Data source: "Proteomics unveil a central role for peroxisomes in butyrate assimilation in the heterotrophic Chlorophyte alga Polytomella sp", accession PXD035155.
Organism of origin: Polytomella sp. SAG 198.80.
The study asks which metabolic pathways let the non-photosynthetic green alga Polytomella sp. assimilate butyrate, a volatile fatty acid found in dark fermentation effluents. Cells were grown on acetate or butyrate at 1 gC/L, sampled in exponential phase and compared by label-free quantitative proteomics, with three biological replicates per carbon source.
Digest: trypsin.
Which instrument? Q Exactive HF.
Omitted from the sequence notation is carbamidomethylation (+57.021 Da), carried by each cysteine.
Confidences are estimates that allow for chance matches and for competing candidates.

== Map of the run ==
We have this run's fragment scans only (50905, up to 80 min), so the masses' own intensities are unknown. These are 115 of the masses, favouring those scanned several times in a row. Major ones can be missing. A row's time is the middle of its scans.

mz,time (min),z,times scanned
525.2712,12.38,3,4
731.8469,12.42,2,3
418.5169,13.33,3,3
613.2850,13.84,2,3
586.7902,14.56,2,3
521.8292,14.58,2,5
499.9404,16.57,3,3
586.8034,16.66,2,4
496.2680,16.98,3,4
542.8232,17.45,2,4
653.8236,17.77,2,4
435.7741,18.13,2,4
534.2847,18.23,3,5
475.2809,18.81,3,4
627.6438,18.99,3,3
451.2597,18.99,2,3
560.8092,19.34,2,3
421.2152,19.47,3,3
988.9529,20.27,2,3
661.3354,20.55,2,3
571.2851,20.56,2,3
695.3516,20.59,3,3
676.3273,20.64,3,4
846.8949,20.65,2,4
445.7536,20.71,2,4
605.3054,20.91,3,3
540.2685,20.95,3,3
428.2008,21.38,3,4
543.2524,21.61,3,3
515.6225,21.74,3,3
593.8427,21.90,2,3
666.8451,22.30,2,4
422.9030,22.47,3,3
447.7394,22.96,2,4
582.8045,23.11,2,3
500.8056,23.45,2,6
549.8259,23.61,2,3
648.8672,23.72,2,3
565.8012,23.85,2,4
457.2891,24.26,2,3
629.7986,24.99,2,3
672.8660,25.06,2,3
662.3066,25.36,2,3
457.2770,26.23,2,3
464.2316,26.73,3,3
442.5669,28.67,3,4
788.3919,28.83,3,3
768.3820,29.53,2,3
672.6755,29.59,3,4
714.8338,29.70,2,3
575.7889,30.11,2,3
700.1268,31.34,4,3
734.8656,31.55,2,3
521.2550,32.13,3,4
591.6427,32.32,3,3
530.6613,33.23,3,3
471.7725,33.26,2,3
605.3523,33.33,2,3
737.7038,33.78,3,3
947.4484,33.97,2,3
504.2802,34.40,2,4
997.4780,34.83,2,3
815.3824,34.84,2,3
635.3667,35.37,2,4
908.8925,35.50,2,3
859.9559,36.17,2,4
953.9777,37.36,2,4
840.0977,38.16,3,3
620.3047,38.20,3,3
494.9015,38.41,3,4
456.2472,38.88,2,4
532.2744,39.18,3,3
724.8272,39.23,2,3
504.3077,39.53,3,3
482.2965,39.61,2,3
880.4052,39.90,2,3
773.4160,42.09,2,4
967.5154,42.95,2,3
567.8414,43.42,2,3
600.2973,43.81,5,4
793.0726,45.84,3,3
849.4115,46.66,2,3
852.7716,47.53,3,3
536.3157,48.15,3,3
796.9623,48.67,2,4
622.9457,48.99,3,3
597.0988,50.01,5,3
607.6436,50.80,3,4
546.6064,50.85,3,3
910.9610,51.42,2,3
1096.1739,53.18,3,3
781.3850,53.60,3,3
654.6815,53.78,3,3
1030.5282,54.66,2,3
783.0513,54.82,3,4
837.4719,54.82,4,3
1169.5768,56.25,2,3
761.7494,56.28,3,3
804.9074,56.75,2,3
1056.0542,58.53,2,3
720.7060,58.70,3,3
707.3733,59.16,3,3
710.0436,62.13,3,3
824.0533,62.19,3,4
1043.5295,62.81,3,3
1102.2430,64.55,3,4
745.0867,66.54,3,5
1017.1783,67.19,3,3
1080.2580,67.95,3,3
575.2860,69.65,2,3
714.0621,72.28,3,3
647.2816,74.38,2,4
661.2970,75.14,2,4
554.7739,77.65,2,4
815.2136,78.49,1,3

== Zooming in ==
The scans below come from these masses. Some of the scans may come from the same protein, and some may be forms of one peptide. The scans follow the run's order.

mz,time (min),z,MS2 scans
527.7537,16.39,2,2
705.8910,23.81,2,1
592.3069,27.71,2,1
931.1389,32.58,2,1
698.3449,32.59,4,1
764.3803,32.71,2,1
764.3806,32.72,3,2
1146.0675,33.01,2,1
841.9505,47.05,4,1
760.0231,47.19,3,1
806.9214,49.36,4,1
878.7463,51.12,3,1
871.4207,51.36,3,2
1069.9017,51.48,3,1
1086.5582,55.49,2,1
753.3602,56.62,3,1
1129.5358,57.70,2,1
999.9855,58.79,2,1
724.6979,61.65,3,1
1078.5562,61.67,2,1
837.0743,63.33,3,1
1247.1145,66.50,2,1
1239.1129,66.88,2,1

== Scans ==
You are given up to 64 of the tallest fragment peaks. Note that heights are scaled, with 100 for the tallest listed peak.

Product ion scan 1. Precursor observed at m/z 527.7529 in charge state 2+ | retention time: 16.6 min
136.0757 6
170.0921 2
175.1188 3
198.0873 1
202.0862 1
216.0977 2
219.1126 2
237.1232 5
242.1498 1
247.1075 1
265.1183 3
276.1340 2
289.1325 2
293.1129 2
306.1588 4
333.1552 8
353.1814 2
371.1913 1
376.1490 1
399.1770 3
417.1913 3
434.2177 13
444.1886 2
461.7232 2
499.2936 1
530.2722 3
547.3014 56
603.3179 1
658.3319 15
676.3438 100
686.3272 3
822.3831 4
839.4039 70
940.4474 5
First choice: GGTYELQMR
P(correct): 99%
Alternative assignments: none found
From: pyruvate decarboxylase (PPAR00522_LOCUS19080, A0A7S0VED7, Polytomella parva)
Explained peaks: 136.0757 is Imm-Y, 175.1188 is y1, 198.0873 is b3-H2O, 216.0977 is b3, 237.1232 is internal TY-CO, 242.1498 is internal LQ, 247.1075 is internal TY-H2O, 265.1183 is internal TY, 289.1325 is y2-NH3, 293.1129 is internal YE, 306.1588 is y2, 353.1814 is internal ELQ-H2O, 371.1913 is internal ELQ, 417.1913 is y3-NH3, 434.2177 is y3, 461.7232 is y7-H2O^2, 530.2722 is y4-NH3, 547.3014 is y4, 658.3319 is y5-H2O, 676.3438 is y5, 822.3831 is y6-NH3, 839.4039 is y6, 940.4474 is y7

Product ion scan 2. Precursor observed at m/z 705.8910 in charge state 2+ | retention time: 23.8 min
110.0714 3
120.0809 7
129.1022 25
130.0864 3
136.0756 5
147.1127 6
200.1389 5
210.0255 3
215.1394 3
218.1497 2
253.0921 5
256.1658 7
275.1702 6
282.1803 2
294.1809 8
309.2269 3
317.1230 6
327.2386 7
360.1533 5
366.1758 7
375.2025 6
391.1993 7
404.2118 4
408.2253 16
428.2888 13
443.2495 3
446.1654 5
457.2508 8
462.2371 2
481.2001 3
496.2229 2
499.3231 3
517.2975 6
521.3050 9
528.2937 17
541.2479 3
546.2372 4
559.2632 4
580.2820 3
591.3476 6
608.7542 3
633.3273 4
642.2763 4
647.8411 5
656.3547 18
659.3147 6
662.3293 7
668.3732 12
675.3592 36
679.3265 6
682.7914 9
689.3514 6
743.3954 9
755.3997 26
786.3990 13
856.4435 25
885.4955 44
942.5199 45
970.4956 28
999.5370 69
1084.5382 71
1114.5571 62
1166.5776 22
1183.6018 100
First choice: VKVNNTSFINFK
P(correct): 99%
Alternative assignments: none found
From: pyruvate decarboxylase (PPAR00522_LOCUS19080, A0A7S0VED7, Polytomella parva)
Explained peaks: 120.0809 is Imm-F, 129.1022 is y1-H2O, 130.0864 is y1-NH3, 147.1127 is y1, 294.1809 is y2, 309.2269 is b3-H2O, 327.2386 is b3, 375.2025 is internal FIN, 391.1993 is y3-NH3, 408.2253 is y3, 521.3050 is y4, 647.8411 is y11-NH3^2, 656.3547 is y11^2, 668.3732 is y5, 743.3954 is b7, 755.3997 is y6, 856.4435 is y7, 970.4956 is y8, 1084.5382 is y9, 1166.5776 is y10-NH3, 1183.6018 is y10

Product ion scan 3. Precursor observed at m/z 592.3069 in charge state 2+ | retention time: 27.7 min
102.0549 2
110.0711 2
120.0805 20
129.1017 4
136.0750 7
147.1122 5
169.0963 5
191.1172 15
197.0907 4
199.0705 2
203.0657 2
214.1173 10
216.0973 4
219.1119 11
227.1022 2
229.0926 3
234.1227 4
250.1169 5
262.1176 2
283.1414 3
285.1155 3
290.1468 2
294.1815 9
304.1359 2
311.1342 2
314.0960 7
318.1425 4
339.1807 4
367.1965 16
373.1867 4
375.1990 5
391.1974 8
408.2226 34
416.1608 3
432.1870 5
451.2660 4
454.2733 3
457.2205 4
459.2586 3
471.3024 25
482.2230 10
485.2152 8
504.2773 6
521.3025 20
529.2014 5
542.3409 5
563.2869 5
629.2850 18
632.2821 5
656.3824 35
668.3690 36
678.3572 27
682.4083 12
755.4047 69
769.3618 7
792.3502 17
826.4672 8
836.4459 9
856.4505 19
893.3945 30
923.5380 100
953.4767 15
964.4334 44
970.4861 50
Relative to scan 2, this peptide measures about 227.17 Da lighter. Recurring here: scan 2's y1, y2, y3, y4, y5, y6, y7 and y8.
First choice: VNNTSFINFK
P(correct): 99%
Alternative assignments: none found
From: pyruvate decarboxylase (PPAR00522_LOCUS19080, A0A7S0VED7, Polytomella parva)
Explained peaks: 120.0805 is Imm-F, 129.1017 is y1-H2O, 147.1122 is y1, 197.0907 is b2-NH3, 214.1173 is b2, 294.1815 is y2, 311.1342 is b3-NH3, 375.1990 is internal FIN, 391.1974 is y3-NH3, 408.2226 is y3, 504.2773 is y4-NH3, 521.3025 is y4, 668.3690 is y5, 755.4047 is y6, 856.4505 is y7, 953.4767 is y8-NH3, 970.4861 is y8

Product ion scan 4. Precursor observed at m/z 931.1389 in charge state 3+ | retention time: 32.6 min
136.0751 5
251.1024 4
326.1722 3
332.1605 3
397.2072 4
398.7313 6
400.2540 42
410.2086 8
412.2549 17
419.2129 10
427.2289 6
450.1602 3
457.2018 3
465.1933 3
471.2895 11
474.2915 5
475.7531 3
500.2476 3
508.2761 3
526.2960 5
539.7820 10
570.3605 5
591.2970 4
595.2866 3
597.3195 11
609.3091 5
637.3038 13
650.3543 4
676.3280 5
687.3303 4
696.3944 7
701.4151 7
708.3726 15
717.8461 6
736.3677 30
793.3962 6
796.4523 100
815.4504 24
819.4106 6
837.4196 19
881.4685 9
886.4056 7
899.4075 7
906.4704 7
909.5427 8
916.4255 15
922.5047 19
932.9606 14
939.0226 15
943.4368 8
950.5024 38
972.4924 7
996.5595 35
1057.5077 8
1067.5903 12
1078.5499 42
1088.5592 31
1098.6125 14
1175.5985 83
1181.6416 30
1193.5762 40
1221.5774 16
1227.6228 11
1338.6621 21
First choice: IDDRHVTIQN(deam)GTTYSCINNIDVLK at M+1
P(correct): 80%
Alternative assignments: IDDRHVTIQNGTTYSCINNIDVLK at M+2, probability 10%
A deamidated peptide is hard to tell from a heavier isotope of the unmodified one.
From: pyruvate decarboxylase (PPAR00522_LOCUS19080, A0A7S0VED7, Polytomella parva)
Explained peaks under the best match: 136.0751 is Imm-Y, 251.1024 is internal YS, 410.2086 is b7-H2O^2, 419.2129 is b7^2, 457.2018 is internal NNID, 474.2915 is y4, 475.7531 is b8^2, 500.2476 is b4, 539.7820 is b9^2, 609.3091 is a5, 637.3038 is b5, 676.3280 is b12^2, 701.4151 is y6, 708.3726 is a6, 717.8461 is b13-H2O^2, 736.3677 is b6, 815.4504 is y7, 819.4106 is b7-H2O, 837.4196 is b7, 922.5047 is a8, 950.5024 is b8, 1078.5499 is b9, 1088.5592 is y9, 1175.5985 is y10, 1193.5762 is b10, 1338.6621 is y11

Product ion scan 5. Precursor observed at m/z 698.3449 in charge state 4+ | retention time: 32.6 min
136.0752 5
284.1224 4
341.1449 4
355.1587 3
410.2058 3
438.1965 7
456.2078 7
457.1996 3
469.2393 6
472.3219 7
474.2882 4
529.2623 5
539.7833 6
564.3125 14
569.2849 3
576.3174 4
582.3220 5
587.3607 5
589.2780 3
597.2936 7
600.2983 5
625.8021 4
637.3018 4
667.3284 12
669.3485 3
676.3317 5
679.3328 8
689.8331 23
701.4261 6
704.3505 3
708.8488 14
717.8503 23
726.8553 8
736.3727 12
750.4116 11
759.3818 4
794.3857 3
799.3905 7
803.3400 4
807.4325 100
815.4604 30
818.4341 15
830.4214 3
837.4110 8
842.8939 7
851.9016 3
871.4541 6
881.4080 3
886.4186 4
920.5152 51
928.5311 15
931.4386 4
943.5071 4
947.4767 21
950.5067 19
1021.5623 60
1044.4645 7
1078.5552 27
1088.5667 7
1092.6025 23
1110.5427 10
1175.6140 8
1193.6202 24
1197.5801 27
First choice: IDDRHVTIQN(deam)GTTYSCINNIDVLK
P(correct): 99%
Alternative assignments: none found
From: pyruvate decarboxylase (PPAR00522_LOCUS19080, A0A7S0VED7, Polytomella parva)
Explained peaks: 136.0752 is Imm-Y, 410.2058 is b7-H2O^2, 457.1996 is internal NNID, 474.2882 is y4, 539.7833 is b9^2, 597.2936 is b10^2, 625.8021 is b11^2, 637.3018 is b5, 667.3284 is b12-H2O^2, 676.3317 is b12^2, 701.4261 is y6, 717.8503 is b13-H2O^2, 726.8553 is b13^2, 736.3727 is b6, 799.3905 is y14^2, 815.4604 is y7, 837.4110 is b7, 842.8939 is b15-H2O^2, 851.9016 is b15^2, 928.5311 is y8, 950.5067 is b8, 1078.5552 is b9, 1088.5667 is y9, 1175.6140 is y10

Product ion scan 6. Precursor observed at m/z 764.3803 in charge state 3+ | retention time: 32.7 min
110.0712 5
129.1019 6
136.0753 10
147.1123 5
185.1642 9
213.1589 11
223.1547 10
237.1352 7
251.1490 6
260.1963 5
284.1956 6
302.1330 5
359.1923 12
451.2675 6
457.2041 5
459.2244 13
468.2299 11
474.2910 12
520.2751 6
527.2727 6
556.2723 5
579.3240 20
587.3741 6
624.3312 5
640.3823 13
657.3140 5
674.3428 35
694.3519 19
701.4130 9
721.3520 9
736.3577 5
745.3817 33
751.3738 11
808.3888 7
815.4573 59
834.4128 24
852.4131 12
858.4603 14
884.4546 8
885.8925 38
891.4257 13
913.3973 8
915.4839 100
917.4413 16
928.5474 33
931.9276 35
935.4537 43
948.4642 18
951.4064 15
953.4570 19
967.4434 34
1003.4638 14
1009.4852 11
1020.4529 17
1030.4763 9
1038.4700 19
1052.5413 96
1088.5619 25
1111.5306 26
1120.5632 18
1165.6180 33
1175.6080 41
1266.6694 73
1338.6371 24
Relative to scan 5, this peptide measures about 499.23 Da lighter. Shared peaks include scan 5's y4, y6, y7, y8, y9 and y10. Moved by the same mass: that scan's b6 to 237.1352 (b2 here), b8 to 451.2675 (b4 here), b9 to 579.3240 (b5 here).
First choice: HVTIQN(deam)GTTYSCINNIDVLK
P(correct): 99%
Alternative assignments: none found
From: pyruvate decarboxylase (PPAR00522_LOCUS19080, A0A7S0VED7, Polytomella parva)
Explained peaks: 110.0712 is Imm-H, 129.1019 is y1-H2O, 136.0753 is Imm-Y, 147.1123 is y1, 237.1352 is b2, 260.1963 is y2, 451.2675 is b4, 457.2041 is internal NNID, 468.2299 is b9-H2O^2, 474.2910 is y4, 579.3240 is b5, 587.3741 is y5, 694.3519 is b6, 701.4130 is y6, 751.3738 is b7, 815.4573 is y7, 834.4128 is b8-H2O, 852.4131 is b8, 928.5474 is y8, 935.4537 is b9-H2O, 953.4570 is b9, 1088.5619 is y9, 1175.6080 is y10

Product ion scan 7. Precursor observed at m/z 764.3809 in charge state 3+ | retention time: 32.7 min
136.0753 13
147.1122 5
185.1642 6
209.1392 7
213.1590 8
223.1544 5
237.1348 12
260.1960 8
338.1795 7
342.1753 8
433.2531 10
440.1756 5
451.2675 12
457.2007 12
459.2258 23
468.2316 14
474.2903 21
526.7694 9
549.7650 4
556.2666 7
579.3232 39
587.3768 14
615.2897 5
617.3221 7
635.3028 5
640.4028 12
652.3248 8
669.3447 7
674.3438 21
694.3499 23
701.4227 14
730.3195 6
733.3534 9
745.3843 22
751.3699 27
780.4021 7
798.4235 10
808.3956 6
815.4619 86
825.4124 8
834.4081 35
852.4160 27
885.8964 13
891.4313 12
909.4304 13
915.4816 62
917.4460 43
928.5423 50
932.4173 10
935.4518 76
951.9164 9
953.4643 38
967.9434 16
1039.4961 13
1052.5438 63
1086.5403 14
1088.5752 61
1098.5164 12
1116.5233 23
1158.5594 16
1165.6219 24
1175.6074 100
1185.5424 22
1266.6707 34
Same precursor as scan 6 and at about the same time. The peaks in common include that scan's y2, y4, y5, y6, y7, y8, y9 and y10.
First choice: HVTIQN(deam)GTTYSCINNIDVLK
P(correct): 99%
Alternative assignments: none found
From: pyruvate decarboxylase (PPAR00522_LOCUS19080, A0A7S0VED7, Polytomella parva)
Explained peaks: 136.0753 is Imm-Y, 147.1122 is y1, 185.1642 is internal VL-CO, 209.1392 is a2, 213.1590 is internal VL, 237.1348 is b2, 260.1960 is y2, 338.1795 is b3, 342.1753 is internal INN, 433.2531 is b4-H2O, 451.2675 is b4, 457.2007 is internal NNID, 468.2316 is b9-H2O^2, 474.2903 is y4, 549.7650 is b10-H2O^2, 579.3232 is b5, 587.3768 is y5, 694.3499 is b6, 701.4227 is y6, 730.3195 is b13-NH3^2, 733.3534 is b7-H2O, 751.3699 is b7, 798.4235 is y7-NH3, 815.4619 is y7, 834.4081 is b8-H2O, 852.4160 is b8, 909.4304 is b16^2, 928.5423 is y8, 935.4518 is b9-H2O, 953.4643 is b9, 1088.5752 is y9, 1098.5164 is b10-H2O, 1116.5233 is b10, 1175.6074 is y10, 1185.5424 is b11-H2O

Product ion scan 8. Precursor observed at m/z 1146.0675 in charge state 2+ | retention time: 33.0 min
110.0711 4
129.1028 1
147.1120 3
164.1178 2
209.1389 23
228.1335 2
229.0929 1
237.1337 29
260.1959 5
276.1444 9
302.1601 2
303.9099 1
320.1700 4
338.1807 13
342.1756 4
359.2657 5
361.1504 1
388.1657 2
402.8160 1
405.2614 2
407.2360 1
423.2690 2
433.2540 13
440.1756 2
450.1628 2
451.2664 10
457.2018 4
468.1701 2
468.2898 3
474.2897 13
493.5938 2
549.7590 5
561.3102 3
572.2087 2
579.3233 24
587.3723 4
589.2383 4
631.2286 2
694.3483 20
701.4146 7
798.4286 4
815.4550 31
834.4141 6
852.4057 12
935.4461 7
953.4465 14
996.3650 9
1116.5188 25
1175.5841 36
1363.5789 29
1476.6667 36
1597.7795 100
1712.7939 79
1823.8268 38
Same neutral mass as scan 7, at another charge and at about the same time. Recurring here: that scan's b8, b10, y1, y2, y4, y5, y6 and y7.
First choice: HVTIQN(deam)GTTYSCINNIDVLK
P(correct): 99%
Alternative assignments: none found
From: pyruvate decarboxylase (PPAR00522_LOCUS19080, A0A7S0VED7, Polytomella parva)
Explained peaks: 110.0711 is Imm-H, 129.1028 is y1-H2O, 147.1120 is y1, 209.1389 is a2, 228.1335 is internal IN, 229.0929 is internal NN, 237.1337 is b2, 260.1959 is y2, 320.1700 is b3-H2O, 338.1807 is b3, 342.1756 is internal INN, 359.2657 is y3, 361.1504 is internal SCI, 388.1657 is internal CIN, 423.2690 is a4, 433.2540 is b4-H2O, 451.2664 is b4, 457.2018 is internal NNID, 474.2897 is y4, 549.7590 is b10-H2O^2, 561.3102 is b5-H2O, 579.3233 is b5, 587.3723 is y5, 694.3483 is b6, 701.4146 is y6, 798.4286 is y7-NH3, 815.4550 is y7, 834.4141 is b8-H2O, 852.4057 is b8, 935.4461 is b9-H2O, 1116.5188 is b10, 1363.5789 is b12, 1476.6667 is b13, 1597.7795 is y14, 1712.7939 is y15, 1823.8268 is y16-NH3

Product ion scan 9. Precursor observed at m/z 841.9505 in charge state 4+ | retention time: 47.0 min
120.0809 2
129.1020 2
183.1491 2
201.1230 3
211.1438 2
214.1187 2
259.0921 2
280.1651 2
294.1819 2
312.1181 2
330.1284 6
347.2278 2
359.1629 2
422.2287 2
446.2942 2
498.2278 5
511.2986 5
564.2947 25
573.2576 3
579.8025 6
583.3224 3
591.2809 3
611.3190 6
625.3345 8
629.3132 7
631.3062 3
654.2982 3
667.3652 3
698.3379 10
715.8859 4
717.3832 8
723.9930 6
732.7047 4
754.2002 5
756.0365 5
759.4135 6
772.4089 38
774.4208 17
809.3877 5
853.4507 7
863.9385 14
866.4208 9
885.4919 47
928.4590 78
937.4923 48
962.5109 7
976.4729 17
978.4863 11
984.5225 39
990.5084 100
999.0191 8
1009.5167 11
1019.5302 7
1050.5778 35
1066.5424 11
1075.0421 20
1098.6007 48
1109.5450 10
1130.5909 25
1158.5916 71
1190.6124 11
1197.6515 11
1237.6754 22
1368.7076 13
First choice: RMYLPLSEPAPLKDDEPITVNVLFNHVQK at M+1
P(correct): 99%
Alternative assignments: none found
From: pyruvate decarboxylase (PPAR00522_LOCUS19080, A0A7S0VED7, Polytomella parva)
Explained peaks: 120.0809 is Imm-F, 129.1020 is y1-H2O, 183.1491 is internal LP-CO, 201.1230 is internal LS, 211.1438 is internal LP, 214.1187 is internal VN, 422.2287 is b7-H2O^2, 511.2986 is y4, 564.2947 is b4, 579.8025 is b10^2, 625.3345 is y5, 772.4089 is y6, 774.4208 is b6, 863.9385 is b15^2, 885.4919 is y7, 928.4590 is b16^2, 962.5109 is a8, 990.5084 is b8, 1075.0421 is b19-H2O^2, 1098.6007 is y9, 1130.5909 is y20-NH3^2, 1158.5916 is b10, 1190.6124 is b21^2, 1197.6515 is y10, 1368.7076 is b12

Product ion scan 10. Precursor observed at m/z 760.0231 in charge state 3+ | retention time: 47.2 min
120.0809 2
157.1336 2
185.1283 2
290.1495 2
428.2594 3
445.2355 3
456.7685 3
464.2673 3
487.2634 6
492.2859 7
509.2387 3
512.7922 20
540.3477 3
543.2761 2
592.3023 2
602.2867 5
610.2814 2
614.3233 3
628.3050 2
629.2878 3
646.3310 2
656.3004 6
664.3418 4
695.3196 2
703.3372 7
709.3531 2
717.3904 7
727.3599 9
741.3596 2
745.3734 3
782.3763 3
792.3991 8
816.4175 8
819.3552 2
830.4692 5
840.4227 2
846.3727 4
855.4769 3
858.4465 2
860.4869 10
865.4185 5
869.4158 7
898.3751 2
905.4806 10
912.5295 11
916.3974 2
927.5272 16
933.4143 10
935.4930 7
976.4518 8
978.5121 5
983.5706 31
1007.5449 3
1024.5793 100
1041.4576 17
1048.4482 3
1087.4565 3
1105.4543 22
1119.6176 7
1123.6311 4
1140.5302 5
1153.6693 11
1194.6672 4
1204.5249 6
First choice: ALTADSSVISEVGDSW(kyn)FNTM(ox)K
P(correct): 90%
Alternative assignments: none found
From: pyruvate decarboxylase (PPAR00522_LOCUS19080, A0A7S0VED7, Polytomella parva)
Explained peaks: 120.0809 is Imm-F, 157.1336 is a2, 185.1283 is b2, 509.2387 is y4, 628.3050 is b7-H2O, 656.3004 is y5, 727.3599 is b8-H2O, 745.3734 is b8, 782.3763 is y6-CH4SO, 846.3727 is y6, 858.4465 is b9, 869.4158 is y7-CH4SO, 916.3974 is y7-NH3, 933.4143 is y7, 1041.4576 is y9-CH4SO, 1048.4482 is y8, 1087.4565 is y9-H2O, 1105.4543 is y9, 1140.5302 is y10-CH4SO, 1204.5249 is y10

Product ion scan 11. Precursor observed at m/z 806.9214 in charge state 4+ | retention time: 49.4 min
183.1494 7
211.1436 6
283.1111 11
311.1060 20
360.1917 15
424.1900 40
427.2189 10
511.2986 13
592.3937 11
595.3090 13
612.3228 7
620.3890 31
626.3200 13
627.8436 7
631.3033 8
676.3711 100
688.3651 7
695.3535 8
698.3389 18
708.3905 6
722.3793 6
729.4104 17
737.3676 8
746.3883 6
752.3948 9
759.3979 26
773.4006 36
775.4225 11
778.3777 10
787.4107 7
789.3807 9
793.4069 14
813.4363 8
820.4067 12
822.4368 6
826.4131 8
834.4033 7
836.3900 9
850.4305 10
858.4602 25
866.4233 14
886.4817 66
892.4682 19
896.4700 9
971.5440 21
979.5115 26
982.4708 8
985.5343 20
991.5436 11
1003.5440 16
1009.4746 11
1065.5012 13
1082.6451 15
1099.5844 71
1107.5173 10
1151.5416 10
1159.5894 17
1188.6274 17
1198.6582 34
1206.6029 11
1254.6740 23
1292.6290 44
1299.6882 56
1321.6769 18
First choice: M(ox)YLPLSEPAPLKDDEPITVNVLFN(deam)HVQK
P(correct): 85%
Alternative assignments: something else, probability 15%
From: pyruvate decarboxylase (PPAR00522_LOCUS19080, A0A7S0VED7, Polytomella parva)
Explained peaks: 283.1111 is a2, 311.1060 is b2, 360.1917 is b3-CH4SO, 424.1900 is b3, 427.2189 is internal PLSE, 511.2986 is y4, 595.3090 is internal PLSEPA, 626.3200 is y5, 698.3389 is internal PLKDDE, 773.4006 is y6, 886.4817 is y7, 985.5343 is y8, 1099.5844 is y9, 1198.6582 is y10, 1299.6882 is y11

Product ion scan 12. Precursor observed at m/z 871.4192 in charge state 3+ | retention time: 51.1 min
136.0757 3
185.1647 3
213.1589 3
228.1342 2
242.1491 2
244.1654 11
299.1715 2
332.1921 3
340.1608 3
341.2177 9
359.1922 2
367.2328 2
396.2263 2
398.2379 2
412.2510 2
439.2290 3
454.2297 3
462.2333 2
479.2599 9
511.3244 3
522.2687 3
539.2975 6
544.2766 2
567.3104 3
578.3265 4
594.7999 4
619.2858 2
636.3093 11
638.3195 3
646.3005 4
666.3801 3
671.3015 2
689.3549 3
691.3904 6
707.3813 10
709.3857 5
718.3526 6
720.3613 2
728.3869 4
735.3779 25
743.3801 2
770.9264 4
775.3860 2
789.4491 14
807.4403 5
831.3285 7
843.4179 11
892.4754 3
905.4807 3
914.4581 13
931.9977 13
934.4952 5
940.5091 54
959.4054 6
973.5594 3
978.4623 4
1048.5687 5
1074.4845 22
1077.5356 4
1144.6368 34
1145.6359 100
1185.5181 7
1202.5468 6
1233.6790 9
First choice: YGSIGWSVGAVLGYQCADQQLDPK
P(correct): 90%
Alternative assignments: none found
From: pyruvate decarboxylase (PPAR00522_LOCUS19080, A0A7S0VED7, Polytomella parva)
Explained peaks: 136.0757 is Imm-Y, 244.1654 is y2, 359.1922 is y3, 646.3005 is b6-H2O, 728.3869 is y6, 843.4179 is y7, 914.4581 is y8, 978.4623 is b10, 1074.4845 is y9, 1077.5356 is b11, 1185.5181 is y10-NH3, 1202.5468 is y10

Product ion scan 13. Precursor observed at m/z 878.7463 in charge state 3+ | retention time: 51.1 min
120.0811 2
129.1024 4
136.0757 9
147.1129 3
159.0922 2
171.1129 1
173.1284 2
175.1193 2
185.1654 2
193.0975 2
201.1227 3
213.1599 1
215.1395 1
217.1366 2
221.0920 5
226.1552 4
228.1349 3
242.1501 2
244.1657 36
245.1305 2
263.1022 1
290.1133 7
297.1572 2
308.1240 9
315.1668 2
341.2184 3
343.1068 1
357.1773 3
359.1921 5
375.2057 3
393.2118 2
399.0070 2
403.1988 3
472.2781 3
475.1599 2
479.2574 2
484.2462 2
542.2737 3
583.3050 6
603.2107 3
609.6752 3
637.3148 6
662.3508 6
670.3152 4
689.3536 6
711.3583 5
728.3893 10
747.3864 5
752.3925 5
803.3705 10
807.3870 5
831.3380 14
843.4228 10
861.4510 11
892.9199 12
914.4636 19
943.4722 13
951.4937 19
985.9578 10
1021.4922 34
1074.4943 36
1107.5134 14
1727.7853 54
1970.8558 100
First choice: no peptide assigned

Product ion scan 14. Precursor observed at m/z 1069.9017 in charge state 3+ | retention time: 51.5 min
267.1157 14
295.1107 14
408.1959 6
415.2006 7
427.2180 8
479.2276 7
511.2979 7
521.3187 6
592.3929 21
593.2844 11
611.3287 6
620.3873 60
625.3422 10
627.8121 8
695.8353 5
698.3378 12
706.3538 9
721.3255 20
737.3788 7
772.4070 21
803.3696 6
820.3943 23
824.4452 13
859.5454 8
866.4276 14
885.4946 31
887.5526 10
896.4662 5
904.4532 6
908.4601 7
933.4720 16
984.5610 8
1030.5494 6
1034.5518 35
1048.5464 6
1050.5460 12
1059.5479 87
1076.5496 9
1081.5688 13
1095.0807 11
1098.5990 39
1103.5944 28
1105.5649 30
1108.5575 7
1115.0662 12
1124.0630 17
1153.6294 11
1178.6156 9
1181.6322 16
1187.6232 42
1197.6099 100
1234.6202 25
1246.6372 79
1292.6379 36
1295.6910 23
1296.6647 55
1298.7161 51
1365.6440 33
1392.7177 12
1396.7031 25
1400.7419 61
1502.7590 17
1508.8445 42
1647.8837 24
First choice: MYLPLSEPAPLKDDEPITVNVLFNHVQK
P(correct): 90%
Alternative assignments: none found
From: pyruvate decarboxylase (PPAR00522_LOCUS19080, A0A7S0VED7, Polytomella parva)
Explained peaks: 267.1157 is a2, 295.1107 is b2, 408.1959 is b3, 427.2180 is internal PLSE, 511.2979 is y4, 625.3422 is y5, 698.3378 is internal PLKDDE, 772.4070 is y6, 885.4946 is y7, 984.5610 is y8, 1081.5688 is y9-NH3, 1095.0807 is y19-NH3^2, 1098.5990 is y9, 1103.5944 is y19^2, 1187.6232 is y21^2, 1295.6910 is y23^2, 1298.7161 is y11, 1400.7419 is y25^2, 1508.8445 is y13

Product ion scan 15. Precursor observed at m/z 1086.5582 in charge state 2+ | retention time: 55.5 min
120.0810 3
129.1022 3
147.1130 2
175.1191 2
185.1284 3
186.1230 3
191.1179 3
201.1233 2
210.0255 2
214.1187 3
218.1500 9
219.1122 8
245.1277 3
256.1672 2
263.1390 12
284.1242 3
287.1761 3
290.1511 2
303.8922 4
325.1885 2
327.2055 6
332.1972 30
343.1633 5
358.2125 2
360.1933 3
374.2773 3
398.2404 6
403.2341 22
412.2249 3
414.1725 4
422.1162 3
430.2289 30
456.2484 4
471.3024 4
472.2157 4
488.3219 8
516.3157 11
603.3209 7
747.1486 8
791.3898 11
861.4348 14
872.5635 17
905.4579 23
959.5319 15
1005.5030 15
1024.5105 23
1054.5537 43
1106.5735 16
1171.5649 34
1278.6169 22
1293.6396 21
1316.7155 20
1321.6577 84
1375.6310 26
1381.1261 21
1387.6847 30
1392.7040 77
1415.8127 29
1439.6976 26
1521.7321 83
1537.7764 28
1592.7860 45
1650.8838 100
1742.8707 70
First choice: AFLALAEASQFPITM(ox)LPDAK with a sodium ion in place of a proton (+21.982 Da); the site is not settled
P(correct): 90%
Alternative assignments: none found
From: pyruvate decarboxylase (PPAR00522_LOCUS19080, A0A7S0VED7, Polytomella parva)
Explained peaks: 120.0810 is Imm-F, 129.1022 is y1-H2O, 147.1130 is y1, 191.1179 is a2, 201.1233 is y2-NH3, 218.1500 is y2, 219.1122 is b2, 256.1672 is internal ALA, 284.1242 is internal PDA, 332.1972 is b3, 358.2125 is internal FPI, 403.2341 is b4, 412.2249 is y4-H2O, 430.2289 is y4, 488.3219 is a5, 516.3157 is b5, 791.3898 is y7, 1024.5105 is b10, 1054.5537 is prec-CH4SO^2, 1171.5649 is b11, 1592.7860 is y15-CH4SO, 1742.8707 is b16

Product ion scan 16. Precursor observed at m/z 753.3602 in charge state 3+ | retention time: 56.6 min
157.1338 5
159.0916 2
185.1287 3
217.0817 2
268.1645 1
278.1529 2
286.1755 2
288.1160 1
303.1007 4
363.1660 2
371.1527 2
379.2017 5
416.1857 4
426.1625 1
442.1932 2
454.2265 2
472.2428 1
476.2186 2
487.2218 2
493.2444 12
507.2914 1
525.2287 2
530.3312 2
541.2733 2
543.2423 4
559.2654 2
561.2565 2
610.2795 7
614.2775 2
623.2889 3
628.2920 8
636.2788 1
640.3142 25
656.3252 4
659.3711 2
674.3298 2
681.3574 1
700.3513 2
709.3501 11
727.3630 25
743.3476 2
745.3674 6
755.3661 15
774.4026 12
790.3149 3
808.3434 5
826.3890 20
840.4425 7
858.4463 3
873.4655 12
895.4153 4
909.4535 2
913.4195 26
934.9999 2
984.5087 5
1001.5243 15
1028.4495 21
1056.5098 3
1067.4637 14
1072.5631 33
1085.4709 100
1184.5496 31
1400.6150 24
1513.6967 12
Against scan 10, the neutral mass is about 19.99 Da lighter. The peaks in common include scan 10's b2, b8 and b9. Shifted by that mass: scan 10's y6 to 826.3890, y7 to 913.4195, y8 to 1028.4495, y9 to 1085.4709, y10 to 1184.5496.
First choice: ALTADSSVISEVGDSWFNTMK
P(correct): 99%
Alternative assignments: none found
From: pyruvate decarboxylase (PPAR00522_LOCUS19080, A0A7S0VED7, Polytomella parva)
Explained peaks: 157.1338 is a2, 159.0916 is Imm-W, 185.1287 is b2, 217.0817 is internal SE, 268.1645 is b3-H2O, 278.1529 is y2, 286.1755 is b3, 363.1660 is internal FNT, 379.2017 is y3, 454.2265 is b5-H2O, 472.2428 is b5, 476.2186 is y4-NH3, 493.2444 is y4, 543.2423 is y9^2, 559.2654 is b6, 623.2889 is y5-NH3, 628.2920 is b7-H2O, 640.3142 is y5, 727.3630 is b8-H2O, 745.3674 is b8, 826.3890 is y6, 840.4425 is b9-H2O, 858.4463 is b9, 895.4153 is y7-H2O, 913.4195 is y7, 1028.4495 is y8, 1056.5098 is b11-H2O, 1067.4637 is y9-H2O, 1085.4709 is y9, 1184.5496 is y10, 1400.6150 is y12, 1513.6967 is y13

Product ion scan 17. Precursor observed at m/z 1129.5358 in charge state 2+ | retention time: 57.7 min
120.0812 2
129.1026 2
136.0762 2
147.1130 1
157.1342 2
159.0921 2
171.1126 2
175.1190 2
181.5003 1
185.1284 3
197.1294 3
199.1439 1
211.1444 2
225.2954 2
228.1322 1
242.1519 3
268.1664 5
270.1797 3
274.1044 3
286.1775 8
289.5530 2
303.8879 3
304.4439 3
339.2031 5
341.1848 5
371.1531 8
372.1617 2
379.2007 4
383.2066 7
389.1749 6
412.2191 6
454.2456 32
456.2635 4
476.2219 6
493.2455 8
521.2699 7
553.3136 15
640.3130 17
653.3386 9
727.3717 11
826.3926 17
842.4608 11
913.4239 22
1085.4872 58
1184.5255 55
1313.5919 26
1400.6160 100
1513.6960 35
Same neutral mass as scan 16, in a different charge state. The peaks in common include that scan's b3, y3, y4, y5, y6, y7, y12 and y13.
First choice: ALTADSSVISEVGDSWFNTMK
P(correct): 99%
Alternative assignments: none found
From: pyruvate decarboxylase (PPAR00522_LOCUS19080, A0A7S0VED7, Polytomella parva)
Explained peaks: 120.0812 is Imm-F, 129.1026 is y1-H2O, 147.1130 is y1, 157.1342 is a2, 159.0921 is Imm-W, 185.1284 is b2, 268.1664 is b3-H2O, 274.1044 is internal ADS, 286.1775 is b3, 339.2031 is b4-H2O, 379.2007 is y3, 476.2219 is y4-NH3, 493.2455 is y4, 640.3130 is y5, 727.3717 is b8-H2O, 826.3926 is y6, 913.4239 is y7, 1313.5919 is y11, 1400.6160 is y12, 1513.6960 is y13

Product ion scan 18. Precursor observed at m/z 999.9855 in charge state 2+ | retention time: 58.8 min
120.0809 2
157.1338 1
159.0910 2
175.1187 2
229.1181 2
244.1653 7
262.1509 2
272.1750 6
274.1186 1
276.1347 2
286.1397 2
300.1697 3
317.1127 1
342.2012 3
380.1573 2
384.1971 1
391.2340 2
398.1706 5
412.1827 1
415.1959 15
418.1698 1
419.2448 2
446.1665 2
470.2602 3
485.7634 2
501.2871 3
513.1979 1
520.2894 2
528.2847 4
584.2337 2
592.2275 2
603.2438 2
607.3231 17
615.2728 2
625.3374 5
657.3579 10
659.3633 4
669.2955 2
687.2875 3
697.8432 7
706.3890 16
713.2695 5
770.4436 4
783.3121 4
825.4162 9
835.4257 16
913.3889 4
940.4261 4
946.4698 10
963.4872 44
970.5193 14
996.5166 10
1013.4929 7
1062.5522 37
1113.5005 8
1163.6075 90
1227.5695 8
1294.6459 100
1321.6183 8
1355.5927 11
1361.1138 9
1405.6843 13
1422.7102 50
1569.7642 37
First choice: IGDGSFQMTVQEVSTMLR
P(correct): 99%
Alternative assignments: none found
From: pyruvate decarboxylase (PPAR00522_LOCUS19080, A0A7S0VED7, Polytomella parva)
Explained peaks: 120.0809 is Imm-F, 175.1187 is y1, 229.1181 is internal EV, 276.1347 is internal FQ, 286.1397 is b3, 412.1827 is b5-H2O, 419.2448 is y3, 520.2894 is y4, 607.3231 is y5, 706.3890 is y6, 835.4257 is y7, 946.4698 is y8-NH3, 963.4872 is y8, 1062.5522 is y9, 1163.6075 is y10, 1294.6459 is y11, 1405.6843 is y12-NH3, 1422.7102 is y12, 1569.7642 is y13

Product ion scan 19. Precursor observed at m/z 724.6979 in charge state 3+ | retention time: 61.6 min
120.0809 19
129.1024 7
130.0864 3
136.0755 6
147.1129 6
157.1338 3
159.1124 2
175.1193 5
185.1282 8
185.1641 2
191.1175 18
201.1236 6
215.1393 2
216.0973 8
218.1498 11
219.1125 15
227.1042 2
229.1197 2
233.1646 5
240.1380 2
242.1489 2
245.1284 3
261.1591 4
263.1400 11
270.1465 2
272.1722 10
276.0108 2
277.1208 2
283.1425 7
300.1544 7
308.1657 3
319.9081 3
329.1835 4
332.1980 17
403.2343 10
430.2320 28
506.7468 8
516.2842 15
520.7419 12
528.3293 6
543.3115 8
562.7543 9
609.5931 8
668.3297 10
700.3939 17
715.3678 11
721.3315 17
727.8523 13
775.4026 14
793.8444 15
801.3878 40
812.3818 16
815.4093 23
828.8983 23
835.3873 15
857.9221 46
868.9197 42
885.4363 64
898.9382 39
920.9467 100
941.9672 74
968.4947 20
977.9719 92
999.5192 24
First choice: AFLALAEASQFPITMLPDAK with a potassium ion in place of a proton (+37.956 Da); the site is not settled
P(correct): 40%
Alternative assignments: something else, probability 60%
From: pyruvate decarboxylase (PPAR00522_LOCUS19080, A0A7S0VED7, Polytomella parva), if the peptide is right
Explained peaks: 120.0809 is Imm-F, 129.1024 is y1-H2O, 130.0864 is y1-NH3, 147.1129 is y1, 191.1175 is a2, 201.1236 is y2-NH3, 218.1498 is y2, 219.1125 is b2, 332.1980 is b3, 403.2343 is b4, 430.2320 is y4, 543.3115 is y5, 775.4026 is y7, 828.8983 is y15^2, 885.4363 is y16^2, 920.9467 is y17^2

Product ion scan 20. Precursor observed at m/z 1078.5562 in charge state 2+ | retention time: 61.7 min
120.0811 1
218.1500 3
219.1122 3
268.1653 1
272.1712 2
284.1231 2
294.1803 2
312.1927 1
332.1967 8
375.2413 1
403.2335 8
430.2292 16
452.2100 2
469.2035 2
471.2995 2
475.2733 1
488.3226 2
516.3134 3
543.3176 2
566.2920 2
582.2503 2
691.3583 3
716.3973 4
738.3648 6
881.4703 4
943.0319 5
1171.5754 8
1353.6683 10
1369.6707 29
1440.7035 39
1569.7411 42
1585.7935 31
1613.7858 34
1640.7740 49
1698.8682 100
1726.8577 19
First choice: none found

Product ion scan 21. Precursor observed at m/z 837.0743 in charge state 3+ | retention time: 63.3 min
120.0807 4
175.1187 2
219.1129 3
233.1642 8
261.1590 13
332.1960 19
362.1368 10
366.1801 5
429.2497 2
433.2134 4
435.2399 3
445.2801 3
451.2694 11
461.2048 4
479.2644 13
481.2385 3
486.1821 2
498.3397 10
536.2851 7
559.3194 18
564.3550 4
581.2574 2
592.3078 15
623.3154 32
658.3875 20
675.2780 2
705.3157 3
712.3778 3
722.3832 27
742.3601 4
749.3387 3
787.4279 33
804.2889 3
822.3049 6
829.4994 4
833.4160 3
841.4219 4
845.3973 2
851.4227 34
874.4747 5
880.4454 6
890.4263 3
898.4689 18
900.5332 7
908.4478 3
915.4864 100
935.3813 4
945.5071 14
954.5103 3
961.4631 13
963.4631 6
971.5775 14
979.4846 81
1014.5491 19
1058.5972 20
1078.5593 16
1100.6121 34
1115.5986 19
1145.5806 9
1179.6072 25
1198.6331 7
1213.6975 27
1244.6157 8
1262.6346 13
First choice: LFAFIGDGSFQM(ox)TVQEVSTM(ox)LR
P(correct): 99%
Alternative assignments: none found
From: pyruvate decarboxylase (PPAR00522_LOCUS19080, A0A7S0VED7, Polytomella parva)
Explained peaks: 120.0807 is Imm-F, 175.1187 is y1, 233.1642 is a2, 261.1590 is b2, 332.1960 is b3, 366.1801 is internal FAF, 435.2399 is y3, 451.2694 is a4, 479.2644 is b4, 481.2385 is y8-H2O^2, 536.2851 is y4, 559.3194 is y5-CH4SO, 623.3154 is y5, 658.3875 is y6-CH4SO, 722.3832 is y6, 787.4279 is y7-CH4SO, 833.4160 is y7-H2O, 851.4227 is y7, 908.4478 is b9, 915.4864 is y8-CH4SO, 979.4846 is y8, 1014.5491 is y9-CH4SO, 1078.5593 is y9, 1115.5986 is y10-CH4SO, 1179.6072 is y10, 1262.6346 is y11-CH4SO
Another precursor seems to contribute: VDM(ox)VIEAALEDLVLK, 2+, precursor 837.46. Ions: 362.1368 is b3, 461.2048 is b4, 829.4994 is y7, 900.5332 is y8, 971.5775 is y9, 1100.6121 is y10, 1213.6975 is y11

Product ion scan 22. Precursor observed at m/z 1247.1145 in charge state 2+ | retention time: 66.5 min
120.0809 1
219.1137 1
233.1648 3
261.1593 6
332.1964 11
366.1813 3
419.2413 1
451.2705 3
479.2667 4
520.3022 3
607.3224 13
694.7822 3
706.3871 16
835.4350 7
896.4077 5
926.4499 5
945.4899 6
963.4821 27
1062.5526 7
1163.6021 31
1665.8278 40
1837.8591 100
Relative to scan 21, this peptide measures about 15.99 Da lighter. Shared peaks include scan 21's b2, b3 and b4. Moved by the same mass: that scan's y5 to 607.3224, y6 to 706.3871, y7 to 835.4350, y8 to 963.4821, y9 to 1062.5526.
First choice: LFAFIGDGSFQM(ox)TVQEVSTMLR
P(correct): 90%
Alternative assignments: none found
From: pyruvate decarboxylase (PPAR00522_LOCUS19080, A0A7S0VED7, Polytomella parva)
Explained peaks: 120.0809 is Imm-F, 219.1137 is internal FA, 233.1648 is a2, 261.1593 is b2, 332.1964 is b3, 366.1813 is internal FAF, 419.2413 is y3, 451.2705 is a4, 479.2667 is b4, 607.3224 is y5, 706.3871 is y6, 835.4350 is y7, 945.4899 is y8-H2O, 963.4821 is y8, 1062.5526 is y9, 1163.6021 is y10, 1665.8278 is y15-CH4SO, 1837.8591 is y17-CH4SO

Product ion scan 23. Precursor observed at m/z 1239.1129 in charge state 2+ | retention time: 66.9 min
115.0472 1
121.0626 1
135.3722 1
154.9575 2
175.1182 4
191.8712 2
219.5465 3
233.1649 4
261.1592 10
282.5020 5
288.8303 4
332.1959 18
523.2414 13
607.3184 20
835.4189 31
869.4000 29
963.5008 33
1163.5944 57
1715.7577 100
Relative to scan 22, this peptide measures about 16.00 Da lighter. Recurring here: that scan's b2, b3, y5, y7, y8 and y10.
First choice: LFAFIGDGSFQMTVQEVSTMLR
P(correct): 90%
Alternative assignments: none found
From: pyruvate decarboxylase (PPAR00522_LOCUS19080, A0A7S0VED7, Polytomella parva)
Explained peaks: 175.1182 is y1, 233.1649 is a2, 261.1592 is b2, 332.1959 is b3, 607.3184 is y5, 835.4189 is y7, 963.5008 is y8, 1163.5944 is y10

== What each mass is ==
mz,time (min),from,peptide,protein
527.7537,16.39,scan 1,GGTYELQMR,pyruvate decarboxylase (A0A7S0VED7)
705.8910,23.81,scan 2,VKVNNTSFINFK,pyruvate decarboxylase (A0A7S0VED7)
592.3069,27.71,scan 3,VNNTSFINFK,pyruvate decarboxylase (A0A7S0VED7)
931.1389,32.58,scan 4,IDDRHVTIQN(deam)GTTYSCINNIDVLK at M+1 (uncertain),pyruvate decarboxylase (A0A7S0VED7)
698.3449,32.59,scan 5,IDDRHVTIQN(deam)GTTYSCINNIDVLK,pyruvate decarboxylase (A0A7S0VED7)
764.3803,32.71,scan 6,HVTIQN(deam)GTTYSCINNIDVLK,pyruvate decarboxylase (A0A7S0VED7)
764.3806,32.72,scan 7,HVTIQN(deam)GTTYSCINNIDVLK,pyruvate decarboxylase (A0A7S0VED7)
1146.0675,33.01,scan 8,HVTIQN(deam)GTTYSCINNIDVLK,pyruvate decarboxylase (A0A7S0VED7)
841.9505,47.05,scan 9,RMYLPLSEPAPLKDDEPITVNVLFNHVQK at M+1,pyruvate decarboxylase (A0A7S0VED7)
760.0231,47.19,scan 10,ALTADSSVISEVGDSW(kyn)FNTM(ox)K,pyruvate decarboxylase (A0A7S0VED7)
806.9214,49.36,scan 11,M(ox)YLPLSEPAPLKDDEPITVNVLFN(deam)HVQK,pyruvate decarboxylase (A0A7S0VED7)
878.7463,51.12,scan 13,no label,-
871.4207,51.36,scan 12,YGSIGWSVGAVLGYQCADQQLDPK,pyruvate decarboxylase (A0A7S0VED7)
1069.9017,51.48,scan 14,MYLPLSEPAPLKDDEPITVNVLFNHVQK,pyruvate decarboxylase (A0A7S0VED7)
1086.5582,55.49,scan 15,"AFLALAEASQFPITM(ox)LPDAK and a sodium ion in place of a proton (+21.982 Da), position not fixed by the fragments",pyruvate decarboxylase (A0A7S0VED7)
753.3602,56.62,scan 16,ALTADSSVISEVGDSWFNTMK,pyruvate decarboxylase (A0A7S0VED7)
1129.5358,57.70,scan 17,ALTADSSVISEVGDSWFNTMK,pyruvate decarboxylase (A0A7S0VED7)
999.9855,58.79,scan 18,IGDGSFQMTVQEVSTMLR,pyruvate decarboxylase (A0A7S0VED7)
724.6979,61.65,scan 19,AFLALAEASQFPITMLPDAK + a potassium ion in place of a proton (+37.956 Da) (site open) (only a guess),"pyruvate decarboxylase (A0A7S0VED7), if the peptide is right"
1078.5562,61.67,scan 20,no label,-
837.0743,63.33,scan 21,LFAFIGDGSFQM(ox)TVQEVSTM(ox)LR,pyruvate decarboxylase (A0A7S0VED7)
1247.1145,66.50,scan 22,LFAFIGDGSFQM(ox)TVQEVSTMLR,pyruvate decarboxylase (A0A7S0VED7)
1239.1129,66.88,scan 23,LFAFIGDGSFQMTVQEVSTMLR,pyruvate decarboxylase (A0A7S0VED7)

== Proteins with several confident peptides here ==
- Scans 1, 2, 3, 4, 5, 6, 7, 8, 9, 10, 11, 12, 14, 15, 16, 17, 18, 21, 22 and 23: 12 peptides of pyruvate decarboxylase (PPAR00522_LOCUS19080, A0A7S0VED7, Polytomella parva). These scans cover residues 232-251, 311-334, 340-401, 407-439 and 442-463 of its 570 residues. Scan 19 may belong here too.